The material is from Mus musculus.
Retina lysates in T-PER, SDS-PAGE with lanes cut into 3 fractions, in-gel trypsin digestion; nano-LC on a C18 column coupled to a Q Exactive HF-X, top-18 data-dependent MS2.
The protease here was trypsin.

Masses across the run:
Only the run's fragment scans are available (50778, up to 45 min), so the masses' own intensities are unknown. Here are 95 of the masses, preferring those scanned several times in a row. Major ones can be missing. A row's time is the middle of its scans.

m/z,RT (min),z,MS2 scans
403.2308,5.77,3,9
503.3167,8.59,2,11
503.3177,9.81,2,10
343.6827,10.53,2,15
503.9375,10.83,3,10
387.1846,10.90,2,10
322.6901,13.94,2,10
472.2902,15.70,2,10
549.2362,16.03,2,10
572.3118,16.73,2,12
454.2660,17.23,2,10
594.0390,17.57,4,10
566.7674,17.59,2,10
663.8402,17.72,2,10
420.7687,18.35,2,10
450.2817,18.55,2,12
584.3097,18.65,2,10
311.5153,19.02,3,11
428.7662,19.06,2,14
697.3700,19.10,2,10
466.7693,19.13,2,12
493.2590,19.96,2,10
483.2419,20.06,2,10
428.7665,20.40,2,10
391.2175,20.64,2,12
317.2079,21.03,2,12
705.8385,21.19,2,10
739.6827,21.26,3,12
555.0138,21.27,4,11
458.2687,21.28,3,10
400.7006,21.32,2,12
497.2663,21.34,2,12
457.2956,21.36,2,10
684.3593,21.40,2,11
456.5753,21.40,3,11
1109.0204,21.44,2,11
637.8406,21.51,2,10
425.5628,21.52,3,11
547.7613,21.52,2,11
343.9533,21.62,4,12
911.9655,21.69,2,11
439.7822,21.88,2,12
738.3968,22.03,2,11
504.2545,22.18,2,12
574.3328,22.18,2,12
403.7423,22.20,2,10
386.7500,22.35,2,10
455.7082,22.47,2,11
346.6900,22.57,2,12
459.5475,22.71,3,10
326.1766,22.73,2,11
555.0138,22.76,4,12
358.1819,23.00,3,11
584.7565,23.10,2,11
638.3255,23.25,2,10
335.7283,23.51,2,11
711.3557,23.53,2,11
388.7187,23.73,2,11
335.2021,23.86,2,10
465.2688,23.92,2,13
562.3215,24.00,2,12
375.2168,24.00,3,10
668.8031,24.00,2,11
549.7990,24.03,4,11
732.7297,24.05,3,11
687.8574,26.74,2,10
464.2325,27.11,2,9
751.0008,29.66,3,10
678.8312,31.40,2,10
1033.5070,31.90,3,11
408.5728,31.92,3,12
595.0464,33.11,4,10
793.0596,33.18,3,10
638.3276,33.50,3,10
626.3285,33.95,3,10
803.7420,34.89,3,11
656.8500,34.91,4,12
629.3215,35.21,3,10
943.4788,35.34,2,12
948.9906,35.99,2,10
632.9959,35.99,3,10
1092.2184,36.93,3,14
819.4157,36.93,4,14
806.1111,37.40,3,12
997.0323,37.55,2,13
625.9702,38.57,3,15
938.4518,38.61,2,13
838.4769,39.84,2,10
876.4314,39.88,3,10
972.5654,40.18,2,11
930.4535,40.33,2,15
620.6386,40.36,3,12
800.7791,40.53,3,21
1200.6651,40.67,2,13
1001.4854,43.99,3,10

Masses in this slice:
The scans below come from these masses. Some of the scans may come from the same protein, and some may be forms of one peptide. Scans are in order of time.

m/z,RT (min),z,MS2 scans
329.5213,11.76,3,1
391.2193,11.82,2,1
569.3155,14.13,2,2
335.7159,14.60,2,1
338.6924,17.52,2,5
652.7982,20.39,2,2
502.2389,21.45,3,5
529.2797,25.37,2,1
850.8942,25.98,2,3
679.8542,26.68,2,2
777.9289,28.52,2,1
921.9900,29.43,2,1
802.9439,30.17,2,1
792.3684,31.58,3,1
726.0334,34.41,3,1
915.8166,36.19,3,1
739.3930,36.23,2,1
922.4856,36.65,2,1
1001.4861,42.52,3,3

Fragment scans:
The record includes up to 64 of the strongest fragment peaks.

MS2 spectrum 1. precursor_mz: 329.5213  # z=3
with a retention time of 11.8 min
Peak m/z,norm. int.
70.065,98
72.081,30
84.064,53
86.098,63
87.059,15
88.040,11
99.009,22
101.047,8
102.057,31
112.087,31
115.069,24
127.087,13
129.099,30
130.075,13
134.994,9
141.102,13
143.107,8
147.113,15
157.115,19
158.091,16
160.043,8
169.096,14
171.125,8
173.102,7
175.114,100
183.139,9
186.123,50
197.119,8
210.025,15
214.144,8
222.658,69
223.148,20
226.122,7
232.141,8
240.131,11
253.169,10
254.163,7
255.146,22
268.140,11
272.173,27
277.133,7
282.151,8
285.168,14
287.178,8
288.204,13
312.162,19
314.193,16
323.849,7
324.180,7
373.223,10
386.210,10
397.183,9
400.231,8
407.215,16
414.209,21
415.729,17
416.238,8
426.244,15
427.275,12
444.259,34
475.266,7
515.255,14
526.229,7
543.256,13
Ion assignments: 86.098 is immonium L/I | 102.057 is immonium E | 112.087 is immonium R-NH3 | 158.091 is y_1-NH3 | 214.144 is y_3-NH3++ | 222.658 is y_3++ | 268.140 is b_2-NH3 | 285.168 is b_2 | 287.178 is y_4++ | 314.193 is y_2-NH3 | 323.849 is precursor-NH3+++ | 397.183 is b_3-NH3 | 407.215 is y_6-NH3++ | 414.209 is b_3 | 415.729 is y_6++ | 427.275 is y_3-NH3 | 526.229 is b_4-NH3 | 543.256 is b_4
Peptide: RQEELRR
Confidence in the match: probable, 95%
Source protein: Splicing factor, proline- and glutamine-rich (Sfpq, Q8VIJ6) (or a close relative)

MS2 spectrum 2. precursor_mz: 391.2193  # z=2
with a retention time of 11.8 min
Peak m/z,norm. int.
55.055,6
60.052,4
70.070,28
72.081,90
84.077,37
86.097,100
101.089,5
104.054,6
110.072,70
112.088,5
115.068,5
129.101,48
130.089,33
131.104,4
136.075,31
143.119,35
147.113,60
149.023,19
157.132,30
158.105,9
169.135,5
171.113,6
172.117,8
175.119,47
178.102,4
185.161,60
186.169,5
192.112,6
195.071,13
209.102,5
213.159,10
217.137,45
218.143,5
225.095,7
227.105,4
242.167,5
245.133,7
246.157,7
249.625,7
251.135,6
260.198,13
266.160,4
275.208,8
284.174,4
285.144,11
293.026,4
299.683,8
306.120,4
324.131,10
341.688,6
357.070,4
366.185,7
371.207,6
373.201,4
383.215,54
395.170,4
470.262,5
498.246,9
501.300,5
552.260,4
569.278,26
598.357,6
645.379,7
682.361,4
Ion assignments: 72.081 is immonium V | 86.097 is immonium L/I | 110.072 is immonium H | 112.088 is immonium R-NH3 | 175.119 is y_1 | 209.102 is int. HA | 213.159 is b_2 | 246.157 is y_2 | 249.625 is y_4++ | 285.144 is y_5++ | 324.131 is int. ADH | 341.688 is y_6++ | 366.185 is y_3-NH3 | 383.215 is y_3 | 395.170 is int. ADHA | 498.246 is y_4 | 552.260 is y_5-NH3 | 569.278 is y_5 | 682.361 is y_6
Peptide: VLADHAR
Confidence in the match: secure, 99%
Source protein: Alanine--tRNA ligase, cytoplasmic (Aars1, Q8BGQ7)

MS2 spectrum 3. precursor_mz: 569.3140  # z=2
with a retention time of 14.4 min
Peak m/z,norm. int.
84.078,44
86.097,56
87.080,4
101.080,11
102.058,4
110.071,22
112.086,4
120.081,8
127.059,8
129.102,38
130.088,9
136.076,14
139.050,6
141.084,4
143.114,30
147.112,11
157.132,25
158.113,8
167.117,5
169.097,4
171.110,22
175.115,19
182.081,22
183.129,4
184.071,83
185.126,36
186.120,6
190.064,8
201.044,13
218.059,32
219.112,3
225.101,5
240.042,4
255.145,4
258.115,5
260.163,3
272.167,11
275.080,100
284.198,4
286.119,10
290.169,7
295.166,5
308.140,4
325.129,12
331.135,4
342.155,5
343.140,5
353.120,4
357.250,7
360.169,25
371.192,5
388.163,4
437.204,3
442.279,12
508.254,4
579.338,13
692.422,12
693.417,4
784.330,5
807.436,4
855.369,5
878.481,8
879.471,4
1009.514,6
Ion assignments: 86.097 is immonium L/I | 110.071 is immonium H | 112.086 is immonium R-NH3 | 175.115 is y_1 | 255.145 is y_2-NH3 | 272.167 is y_2 | 290.169 is y_5++ | 442.279 is y_4 | 579.338 is y_5 | 692.422 is y_6 | 807.436 is y_7 | 878.481 is y_8 | 1009.514 is y_9
Peptide: KMADLHAVPR
Confidence in the match: secure, 99%
Source protein: Dihydropyrimidinase-related protein 3 (Dpysl3, Q62188)

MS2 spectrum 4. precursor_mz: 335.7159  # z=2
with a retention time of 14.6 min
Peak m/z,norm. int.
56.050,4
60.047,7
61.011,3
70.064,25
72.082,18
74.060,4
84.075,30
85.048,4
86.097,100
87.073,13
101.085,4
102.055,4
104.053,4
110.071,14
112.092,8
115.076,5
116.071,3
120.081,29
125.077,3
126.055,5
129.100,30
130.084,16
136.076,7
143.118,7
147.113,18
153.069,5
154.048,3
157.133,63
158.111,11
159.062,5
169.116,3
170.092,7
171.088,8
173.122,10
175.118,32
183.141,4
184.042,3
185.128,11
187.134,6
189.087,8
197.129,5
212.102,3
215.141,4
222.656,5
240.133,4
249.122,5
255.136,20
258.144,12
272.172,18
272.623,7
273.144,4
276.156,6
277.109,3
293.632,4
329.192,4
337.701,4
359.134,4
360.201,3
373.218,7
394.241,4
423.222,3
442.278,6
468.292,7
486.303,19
Ion assignments: no assignments
Peptide: not identified

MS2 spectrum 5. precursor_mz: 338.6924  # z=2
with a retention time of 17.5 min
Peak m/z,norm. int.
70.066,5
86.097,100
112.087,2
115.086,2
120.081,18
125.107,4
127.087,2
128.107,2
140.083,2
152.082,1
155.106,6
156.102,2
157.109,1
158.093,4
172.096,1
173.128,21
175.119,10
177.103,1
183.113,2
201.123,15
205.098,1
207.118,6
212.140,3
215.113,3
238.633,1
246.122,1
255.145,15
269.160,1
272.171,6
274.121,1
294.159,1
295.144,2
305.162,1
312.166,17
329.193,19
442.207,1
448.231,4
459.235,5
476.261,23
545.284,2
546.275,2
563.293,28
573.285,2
Ion assignments: no assignments
Peptide: no confident match

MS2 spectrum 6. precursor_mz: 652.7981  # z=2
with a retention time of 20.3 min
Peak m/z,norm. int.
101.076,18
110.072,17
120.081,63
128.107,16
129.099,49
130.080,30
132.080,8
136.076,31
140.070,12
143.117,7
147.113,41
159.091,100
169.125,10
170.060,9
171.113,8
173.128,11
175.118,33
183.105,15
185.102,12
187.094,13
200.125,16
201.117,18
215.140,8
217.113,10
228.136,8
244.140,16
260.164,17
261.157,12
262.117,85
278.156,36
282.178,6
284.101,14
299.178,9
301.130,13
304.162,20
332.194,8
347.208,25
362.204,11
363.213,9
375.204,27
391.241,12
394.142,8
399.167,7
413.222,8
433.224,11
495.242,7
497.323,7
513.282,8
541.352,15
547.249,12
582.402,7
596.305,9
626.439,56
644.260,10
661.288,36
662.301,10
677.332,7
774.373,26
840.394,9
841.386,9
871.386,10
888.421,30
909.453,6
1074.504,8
Ion assignments: 159.091 is immonium W | 175.118 is y_1 | 304.162 is y_2 | 399.167 is b_3-H2O | 547.249 is y_4 | 644.260 is y_5-NH3 | 661.288 is y_5 | 774.373 is y_6 | 871.386 is y_7-NH3 | 888.421 is y_7 | 1074.504 is y_8
Peptide: ETWNLNNEER
Confidence in the match: secure, 99%
Source protein: Aryl-hydrocarbon-interacting protein-like 1 (Aipl1, Q924K1)

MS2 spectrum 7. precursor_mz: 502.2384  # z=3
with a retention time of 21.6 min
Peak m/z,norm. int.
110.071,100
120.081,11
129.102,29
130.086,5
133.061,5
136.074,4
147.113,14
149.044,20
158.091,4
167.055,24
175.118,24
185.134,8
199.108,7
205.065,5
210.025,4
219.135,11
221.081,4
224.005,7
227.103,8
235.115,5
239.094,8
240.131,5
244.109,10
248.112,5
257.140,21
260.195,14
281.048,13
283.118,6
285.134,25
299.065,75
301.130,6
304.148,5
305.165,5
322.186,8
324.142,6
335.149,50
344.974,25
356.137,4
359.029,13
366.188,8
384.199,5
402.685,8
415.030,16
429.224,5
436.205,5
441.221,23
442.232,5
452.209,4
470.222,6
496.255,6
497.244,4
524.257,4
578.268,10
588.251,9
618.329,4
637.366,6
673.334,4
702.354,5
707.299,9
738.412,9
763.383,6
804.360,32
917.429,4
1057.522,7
Ion assignments: 110.071 is immonium H | 120.081 is immonium F | 158.091 is y_1-NH3 | 175.118 is y_1 | 199.108 is int. PE-CO | 227.103 is int. PE | 257.140 is a_2 | 285.134 is b_2 | 335.149 is y_2 | 366.188 is b_3-H2O | 384.199 is b_3 | 402.685 is y_6++ | 441.221 is b_4 | 470.222 is int. PEKD | 524.257 is b_5-CH4SO | 578.268 is y_4 | 588.251 is b_5 | 707.299 is y_5 | 804.360 is y_6 | 917.429 is y_7
Peptide: HFVGM(+15.99)LPEKDC(+57.02)R
Confidence in the match: secure, 99%
Source protein: Destrin (Dstn, Q9R0P5)

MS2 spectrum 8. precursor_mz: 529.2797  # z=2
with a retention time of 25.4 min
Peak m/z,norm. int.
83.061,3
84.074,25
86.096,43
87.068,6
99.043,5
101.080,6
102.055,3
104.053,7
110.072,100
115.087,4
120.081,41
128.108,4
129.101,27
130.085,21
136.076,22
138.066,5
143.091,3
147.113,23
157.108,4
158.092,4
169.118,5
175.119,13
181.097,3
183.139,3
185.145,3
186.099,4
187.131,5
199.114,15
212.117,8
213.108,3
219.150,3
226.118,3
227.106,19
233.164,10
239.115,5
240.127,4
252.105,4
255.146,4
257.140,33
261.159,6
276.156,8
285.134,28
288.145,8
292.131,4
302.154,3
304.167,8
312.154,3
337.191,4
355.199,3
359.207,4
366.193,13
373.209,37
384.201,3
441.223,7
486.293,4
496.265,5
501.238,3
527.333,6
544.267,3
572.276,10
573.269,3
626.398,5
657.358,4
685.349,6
Relative to scan 7, this peptide measures about 447.15 Da lighter. Shared peaks include scan 7's b_2, b_3 and b_4.
Ion assignments: 86.096 is immonium L/I | 102.055 is immonium E | 104.053 is immonium M | 110.072 is immonium H | 120.081 is immonium F | 129.101 is y_1-H2O | 130.085 is y_1-NH3 | 147.113 is y_1 | 257.140 is a_2 | 276.156 is y_2 | 285.134 is b_2 | 302.154 is int. GML | 304.167 is int. FVG | 355.199 is y_3-H2O | 366.193 is b_3-H2O | 373.209 is y_3 | 384.201 is b_3 | 441.223 is b_4 | 486.293 is y_4 | 657.358 is a_6 | 685.349 is b_6
Peptide: HFVGMLPEK
Confidence in the match: secure, 99%
Source protein: Destrin (Dstn, Q9R0P5)

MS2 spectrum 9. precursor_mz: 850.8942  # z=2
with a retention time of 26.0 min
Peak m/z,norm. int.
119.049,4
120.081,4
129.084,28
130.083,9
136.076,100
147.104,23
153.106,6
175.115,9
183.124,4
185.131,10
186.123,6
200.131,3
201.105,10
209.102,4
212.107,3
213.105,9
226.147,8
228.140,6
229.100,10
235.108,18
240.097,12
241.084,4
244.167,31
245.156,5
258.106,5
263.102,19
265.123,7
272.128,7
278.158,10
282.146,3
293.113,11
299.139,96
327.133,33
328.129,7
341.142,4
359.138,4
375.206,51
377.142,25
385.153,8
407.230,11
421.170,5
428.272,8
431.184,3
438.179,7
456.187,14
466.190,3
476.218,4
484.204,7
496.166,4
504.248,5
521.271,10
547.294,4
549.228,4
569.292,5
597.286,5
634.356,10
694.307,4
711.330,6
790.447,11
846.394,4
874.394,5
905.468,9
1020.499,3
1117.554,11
Ion assignments: no assignments
Peptide: no peptide assigned

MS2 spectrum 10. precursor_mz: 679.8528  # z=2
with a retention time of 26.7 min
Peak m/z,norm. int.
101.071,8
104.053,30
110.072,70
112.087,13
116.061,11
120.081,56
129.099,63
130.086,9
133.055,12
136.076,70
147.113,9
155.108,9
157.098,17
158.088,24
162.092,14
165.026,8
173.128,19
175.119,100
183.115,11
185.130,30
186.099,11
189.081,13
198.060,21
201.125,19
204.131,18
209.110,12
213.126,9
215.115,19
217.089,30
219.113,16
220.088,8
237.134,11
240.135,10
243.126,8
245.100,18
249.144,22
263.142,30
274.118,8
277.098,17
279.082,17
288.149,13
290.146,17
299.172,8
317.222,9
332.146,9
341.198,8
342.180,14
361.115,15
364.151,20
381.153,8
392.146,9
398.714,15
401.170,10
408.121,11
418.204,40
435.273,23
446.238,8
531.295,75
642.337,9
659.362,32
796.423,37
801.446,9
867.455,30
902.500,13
Ion assignments: 101.071 is immonium Q | 110.072 is immonium H | 112.087 is immonium R-NH3 | 120.081 is immonium F | 173.128 is a_2 | 175.119 is y_1 | 183.115 is b_2-H2O | 201.125 is b_2 | 240.135 is b_3-H2O | 299.172 is int. QGL | 398.714 is y_6++ | 531.295 is y_4 | 642.337 is y_5-NH3 | 659.362 is y_5 | 796.423 is y_6 | 867.455 is y_7
Peptide: LSGSFAHQGLWR
Confidence in the match: secure, 99%
Source protein: Lens fiber membrane intrinsic protein (Lim2, P56563)

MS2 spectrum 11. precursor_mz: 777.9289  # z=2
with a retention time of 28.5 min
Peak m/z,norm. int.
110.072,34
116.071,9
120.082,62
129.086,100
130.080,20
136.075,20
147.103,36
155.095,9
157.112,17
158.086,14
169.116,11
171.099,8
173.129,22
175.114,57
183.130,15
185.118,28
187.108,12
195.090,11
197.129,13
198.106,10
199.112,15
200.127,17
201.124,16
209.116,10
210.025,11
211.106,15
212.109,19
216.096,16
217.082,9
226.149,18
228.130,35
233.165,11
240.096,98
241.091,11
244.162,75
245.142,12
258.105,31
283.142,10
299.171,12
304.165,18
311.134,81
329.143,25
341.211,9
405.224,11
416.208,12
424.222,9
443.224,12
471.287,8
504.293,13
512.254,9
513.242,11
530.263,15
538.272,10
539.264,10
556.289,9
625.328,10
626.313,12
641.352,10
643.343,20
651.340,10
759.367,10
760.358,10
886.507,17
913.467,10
Ion assignments: 240.096 is b_2-H2O | 244.162 is y_2 | 258.105 is b_2 | 311.134 is b_3-H2O | 329.143 is b_3 | 341.211 is int. LNL | 416.208 is int. LSSQ | 424.222 is b_4-H2O | 471.287 is y_4 | 651.340 is b_6-H2O
Peptide: EQALNLSSQLNIPK
Confidence in the match: probable, 90%
Source protein: Protein PTHB1 (Bbs9, Q811G0)

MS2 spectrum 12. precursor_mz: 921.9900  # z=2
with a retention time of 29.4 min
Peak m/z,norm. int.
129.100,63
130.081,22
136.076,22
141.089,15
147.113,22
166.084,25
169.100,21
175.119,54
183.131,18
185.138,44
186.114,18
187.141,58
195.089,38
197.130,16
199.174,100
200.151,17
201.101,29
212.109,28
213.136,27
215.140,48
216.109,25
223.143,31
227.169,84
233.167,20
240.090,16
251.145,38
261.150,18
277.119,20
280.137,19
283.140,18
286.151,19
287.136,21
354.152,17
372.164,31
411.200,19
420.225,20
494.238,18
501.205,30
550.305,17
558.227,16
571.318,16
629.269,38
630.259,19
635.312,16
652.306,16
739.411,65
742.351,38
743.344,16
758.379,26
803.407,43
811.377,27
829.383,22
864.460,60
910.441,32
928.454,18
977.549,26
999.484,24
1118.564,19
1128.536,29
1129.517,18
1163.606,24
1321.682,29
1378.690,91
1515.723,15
Ion assignments: 175.119 is y_1 | 187.141 is a_2 | 197.130 is b_2-H2O | 215.140 is b_2 | 420.225 is y_4 | 758.379 is y_15++ | 864.460 is y_8 | 977.549 is y_9 | 1163.606 is b_12 | 1321.682 is y_13 | 1378.690 is y_14
Peptide: TILHGGTGELPSFITGSR
Confidence in the match: secure, 99%
Source protein: Aryl-hydrocarbon-interacting protein-like 1 (Aipl1, Q924K1)

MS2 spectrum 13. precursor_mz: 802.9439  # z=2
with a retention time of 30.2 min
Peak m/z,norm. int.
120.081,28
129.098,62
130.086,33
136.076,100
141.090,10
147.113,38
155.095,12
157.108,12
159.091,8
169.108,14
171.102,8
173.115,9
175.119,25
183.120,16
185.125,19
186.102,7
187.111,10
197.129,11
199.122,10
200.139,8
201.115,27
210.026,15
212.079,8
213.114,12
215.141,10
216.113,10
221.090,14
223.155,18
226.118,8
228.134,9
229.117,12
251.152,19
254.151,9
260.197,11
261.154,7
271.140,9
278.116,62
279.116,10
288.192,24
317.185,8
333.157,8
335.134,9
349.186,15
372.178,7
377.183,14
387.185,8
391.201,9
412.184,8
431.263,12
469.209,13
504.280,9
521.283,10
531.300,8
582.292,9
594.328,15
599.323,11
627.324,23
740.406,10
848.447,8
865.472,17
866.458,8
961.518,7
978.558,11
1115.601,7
Ion assignments: 130.086 is y_1-NH3 | 136.076 is immonium Y | 147.113 is y_1 | 260.197 is y_2 | 278.116 is b_3 | 335.134 is int. YGN | 349.186 is a_4 | 377.183 is b_4 | 431.263 is y_4 | 594.328 is y_5 | 627.324 is b_6 | 740.406 is b_7 | 848.447 is y_8-NH3 | 865.472 is y_8 | 961.518 is y_9-NH3 | 978.558 is y_9 | 1115.601 is y_10
Peptide: GGYVLHIGTIYGNLK
Confidence in the match: secure, 99%
Source protein: Alanine--tRNA ligase, cytoplasmic (Aars1, Q8BGQ7)

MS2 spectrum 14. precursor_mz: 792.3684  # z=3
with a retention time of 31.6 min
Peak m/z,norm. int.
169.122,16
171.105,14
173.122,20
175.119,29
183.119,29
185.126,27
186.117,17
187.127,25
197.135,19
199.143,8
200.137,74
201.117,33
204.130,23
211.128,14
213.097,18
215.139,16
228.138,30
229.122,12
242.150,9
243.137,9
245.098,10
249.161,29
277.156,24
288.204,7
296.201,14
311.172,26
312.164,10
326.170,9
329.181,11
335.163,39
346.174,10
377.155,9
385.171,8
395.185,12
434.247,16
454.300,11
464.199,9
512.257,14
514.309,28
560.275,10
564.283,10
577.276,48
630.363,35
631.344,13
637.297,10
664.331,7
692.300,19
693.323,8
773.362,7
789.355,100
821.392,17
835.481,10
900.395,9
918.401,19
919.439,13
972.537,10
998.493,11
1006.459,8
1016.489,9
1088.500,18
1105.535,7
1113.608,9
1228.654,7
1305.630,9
Ion assignments: 175.119 is y_1 | 242.150 is int. AGL | 249.161 is a_2 | 277.156 is b_2 | 326.170 is int. PDL | 395.185 is y_6++ | 464.199 is y_3 | 577.276 is y_4 | 692.300 is y_5 | 789.355 is y_6 | 900.395 is y_7-H2O | 918.401 is y_7 | 1016.489 is b_9 | 1088.500 is y_9
Peptide: LYVTYFGGDEAAGLEPDLEC(+57.02)R
Confidence in the match: probable, 90%
Source protein: Alanine--tRNA ligase, cytoplasmic (Aars1, Q8BGQ7)

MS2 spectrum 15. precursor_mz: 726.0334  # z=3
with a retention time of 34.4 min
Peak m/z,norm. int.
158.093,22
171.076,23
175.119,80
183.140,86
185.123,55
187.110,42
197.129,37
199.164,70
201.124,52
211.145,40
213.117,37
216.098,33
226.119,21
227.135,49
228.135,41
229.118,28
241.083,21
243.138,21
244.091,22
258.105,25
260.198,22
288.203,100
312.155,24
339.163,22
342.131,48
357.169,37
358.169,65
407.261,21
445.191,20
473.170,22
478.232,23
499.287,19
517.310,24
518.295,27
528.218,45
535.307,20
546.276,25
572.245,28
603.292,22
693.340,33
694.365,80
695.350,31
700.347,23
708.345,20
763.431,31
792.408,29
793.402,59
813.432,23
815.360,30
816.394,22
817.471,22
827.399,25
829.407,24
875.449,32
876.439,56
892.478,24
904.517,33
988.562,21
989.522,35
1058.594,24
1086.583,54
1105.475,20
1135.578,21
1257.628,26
Ion assignments: 260.198 is y_2 | 342.131 is b_3 | 407.261 is y_3 | 473.170 is b_4 | 518.295 is y_4-NH3 | 572.245 is b_5 | 700.347 is b_6 | 763.431 is y_6 | 815.360 is b_7 | 875.449 is y_7-NH3 | 892.478 is y_7 | 1135.578 is y_9
Peptide: DPEMVKDIINEEEVQFLK
Confidence in the match: probable, 90%
Source protein: Alanine--tRNA ligase, cytoplasmic (Aars1, Q8BGQ7)

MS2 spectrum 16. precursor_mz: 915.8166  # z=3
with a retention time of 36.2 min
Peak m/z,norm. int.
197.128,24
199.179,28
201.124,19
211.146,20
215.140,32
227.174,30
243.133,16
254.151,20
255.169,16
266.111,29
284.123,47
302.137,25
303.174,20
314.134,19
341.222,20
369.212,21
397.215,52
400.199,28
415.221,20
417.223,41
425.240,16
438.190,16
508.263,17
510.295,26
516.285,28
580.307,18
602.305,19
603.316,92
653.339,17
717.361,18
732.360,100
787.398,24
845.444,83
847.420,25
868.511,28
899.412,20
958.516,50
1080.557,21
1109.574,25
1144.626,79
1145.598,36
Ion assignments: 197.128 is int. TL-H2O | 199.179 is int. LI-CO | 201.124 is int. SL | 215.140 is int. TL | 227.174 is int. LI | 243.133 is int. EL | 284.123 is b_3-H2O | 302.137 is b_3 | 303.174 is y_2 | 397.215 is b_4-H2O | 400.199 is y_3-NH3 | 415.221 is b_4 | 417.223 is y_3 | 510.295 is b_5-H2O | 516.285 is y_4 | 603.316 is y_5 | 732.360 is y_6 | 845.444 is y_7 | 868.511 is b_8 | 958.516 is y_8 | 1109.574 is y_20++
Peptide: EATLILARPDAYSSLGELLESVNQR
Confidence in the match: probable, 90%
Source protein: A-kinase anchor protein SPHKAP (Sphkap, Q6NSW3)

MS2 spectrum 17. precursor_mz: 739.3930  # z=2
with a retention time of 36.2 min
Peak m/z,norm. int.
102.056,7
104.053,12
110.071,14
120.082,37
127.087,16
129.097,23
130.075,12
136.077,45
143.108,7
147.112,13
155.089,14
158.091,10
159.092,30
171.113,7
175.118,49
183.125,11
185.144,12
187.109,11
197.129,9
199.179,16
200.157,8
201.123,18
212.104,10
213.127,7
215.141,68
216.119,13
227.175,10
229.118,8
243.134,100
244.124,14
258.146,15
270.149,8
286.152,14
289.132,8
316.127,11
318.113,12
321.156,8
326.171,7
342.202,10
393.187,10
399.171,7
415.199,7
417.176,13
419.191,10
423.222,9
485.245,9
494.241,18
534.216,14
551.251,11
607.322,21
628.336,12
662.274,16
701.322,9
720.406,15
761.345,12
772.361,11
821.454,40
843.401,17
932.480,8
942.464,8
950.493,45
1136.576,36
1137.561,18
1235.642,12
Ion assignments: 102.056 is immonium E | 104.053 is immonium M | 158.091 is y_1-NH3 | 159.092 is immonium W | 175.118 is y_1 | 199.179 is int. LL-CO | 201.123 is int. EV-CO | 215.141 is a_2 | 227.175 is int. LL | 229.118 is int. EV | 243.134 is b_2 | 289.132 is y_2-NH3 | 316.127 is int. WE | 342.202 is b_3 | 393.187 is y_3 | 415.199 is int. EVW | 417.176 is int. WET | 494.241 is y_4 | 607.322 is y_5 | 720.406 is y_6 | 821.454 is y_7 | 932.480 is y_8-H2O | 950.493 is y_8 | 1136.576 is y_9 | 1235.642 is y_10
Peptide: LEVWETLLTSMR
Confidence in the match: secure, 99%
Source protein: Aryl-hydrocarbon-interacting protein-like 1 (Aipl1, Q924K1)

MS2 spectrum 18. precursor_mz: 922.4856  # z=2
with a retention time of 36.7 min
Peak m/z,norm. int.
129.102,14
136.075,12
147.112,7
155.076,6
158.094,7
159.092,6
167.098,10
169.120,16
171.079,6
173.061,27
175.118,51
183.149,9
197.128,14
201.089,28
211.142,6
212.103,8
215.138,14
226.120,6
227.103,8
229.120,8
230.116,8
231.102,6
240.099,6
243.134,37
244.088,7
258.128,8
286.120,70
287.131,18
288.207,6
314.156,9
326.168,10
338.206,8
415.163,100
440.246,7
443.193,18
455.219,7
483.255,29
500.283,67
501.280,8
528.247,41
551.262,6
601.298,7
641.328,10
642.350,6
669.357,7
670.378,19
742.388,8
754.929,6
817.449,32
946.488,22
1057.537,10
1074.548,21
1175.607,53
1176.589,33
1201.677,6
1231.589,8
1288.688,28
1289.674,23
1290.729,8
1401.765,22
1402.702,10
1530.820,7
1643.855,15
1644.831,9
Ion assignments: 158.094 is y_1-NH3 | 175.118 is y_1 | 287.131 is y_2-NH3 | 314.156 is b_3-H2O | 326.168 is int. PVE | 338.206 is int. LE(-18.01)L | 443.193 is b_4 | 483.255 is y_4-NH3 | 500.283 is y_4 | 669.357 is b_6 | 670.378 is y_6 | 817.449 is y_7 | 946.488 is y_8 | 1057.537 is y_9-NH3 | 1074.548 is y_9 | 1175.607 is y_10 | 1231.589 is b_11 | 1288.688 is y_11 | 1401.765 is y_12
Peptide: M(+15.99)ALE(-18.01)LLTQEFGIPVER
Confidence in the match: uncertain, 45%
Source protein: Alanine--tRNA ligase, cytoplasmic (Aars1, Q8BGQ7), if the peptide is right

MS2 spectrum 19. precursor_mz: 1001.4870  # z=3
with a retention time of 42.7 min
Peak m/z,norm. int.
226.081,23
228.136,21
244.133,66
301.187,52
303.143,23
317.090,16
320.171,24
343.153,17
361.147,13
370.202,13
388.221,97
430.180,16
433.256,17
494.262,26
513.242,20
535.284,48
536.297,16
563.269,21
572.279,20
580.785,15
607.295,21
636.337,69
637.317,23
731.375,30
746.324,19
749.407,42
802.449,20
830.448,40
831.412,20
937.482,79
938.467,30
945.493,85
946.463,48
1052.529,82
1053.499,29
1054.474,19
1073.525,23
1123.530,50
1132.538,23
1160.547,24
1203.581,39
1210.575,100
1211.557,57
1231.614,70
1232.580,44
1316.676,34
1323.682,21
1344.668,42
Ion assignments: no assignments
Peptide: none found
Several fragments fit a peptide of similar m/z: YRLPSNVDQSALSC(+57.02)SLSADGMLTFSGPK/3 at m/z 1001.15, with 301.187 is y_3 | 320.171 is b_2 | 388.221 is y_4 | 433.256 is b_3 | 535.284 is y_5 | 636.337 is y_6 | 830.448 is b_7 | 937.482 is y_9 | 1210.575 is y_12 | 1231.614 is b_11

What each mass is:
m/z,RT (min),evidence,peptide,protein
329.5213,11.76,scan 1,RQEELRR,Sfpq (or a close relative)
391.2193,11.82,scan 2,VLADHAR,Aars1
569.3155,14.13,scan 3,KMADLHAVPR,Dpysl3
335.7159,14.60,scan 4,unknown,-
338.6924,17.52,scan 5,unknown,-
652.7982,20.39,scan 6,ETWNLNNEER,Aipl1
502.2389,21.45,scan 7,HFVGM(+15.99)LPEKDC(+57.02)R,Dstn
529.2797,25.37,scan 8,HFVGMLPEK,Dstn
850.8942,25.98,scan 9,unknown,-
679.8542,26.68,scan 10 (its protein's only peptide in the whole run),LSGSFAHQGLWR,Lim2 (rests on one peptide)
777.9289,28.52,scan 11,EQALNLSSQLNIPK,Bbs9
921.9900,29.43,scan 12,TILHGGTGELPSFITGSR,Aipl1
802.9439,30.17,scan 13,GGYVLHIGTIYGNLK,Aars1
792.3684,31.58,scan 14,LYVTYFGGDEAAGLEPDLEC(+57.02)R,Aars1
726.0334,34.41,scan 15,DPEMVKDIINEEEVQFLK,Aars1
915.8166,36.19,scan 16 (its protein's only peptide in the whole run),EATLILARPDAYSSLGELLESVNQR,Sphkap (rests on one peptide)
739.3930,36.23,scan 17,LEVWETLLTSMR,Aipl1
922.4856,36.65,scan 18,M(+15.99)ALE(-18.01)LLTQEFGIPVER (only a guess),"Aars1, if the peptide is right"
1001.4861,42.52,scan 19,unknown,-

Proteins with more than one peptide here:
- Scans 2, 13, 14 and 15: 4 peptides of Alanine--tRNA ligase, cytoplasmic (Aars1, Q8BGQ7). These scans cover residues 133-153, 297-303, 367-384 and 570-584 of its 968 residues. Scan 18 may belong here too.
- Scans 6, 12 and 17: 3 peptides of Aryl-hydrocarbon-interacting protein-like 1 (Aipl1, Q924K1). These scans cover residues 15-32, 69-80 and 165-174 of its 328 residues.
- Scans 7 and 8: 2 peptides of Destrin (Dstn, Q9R0P5). These scans cover residues 70-81 of its 165 residues.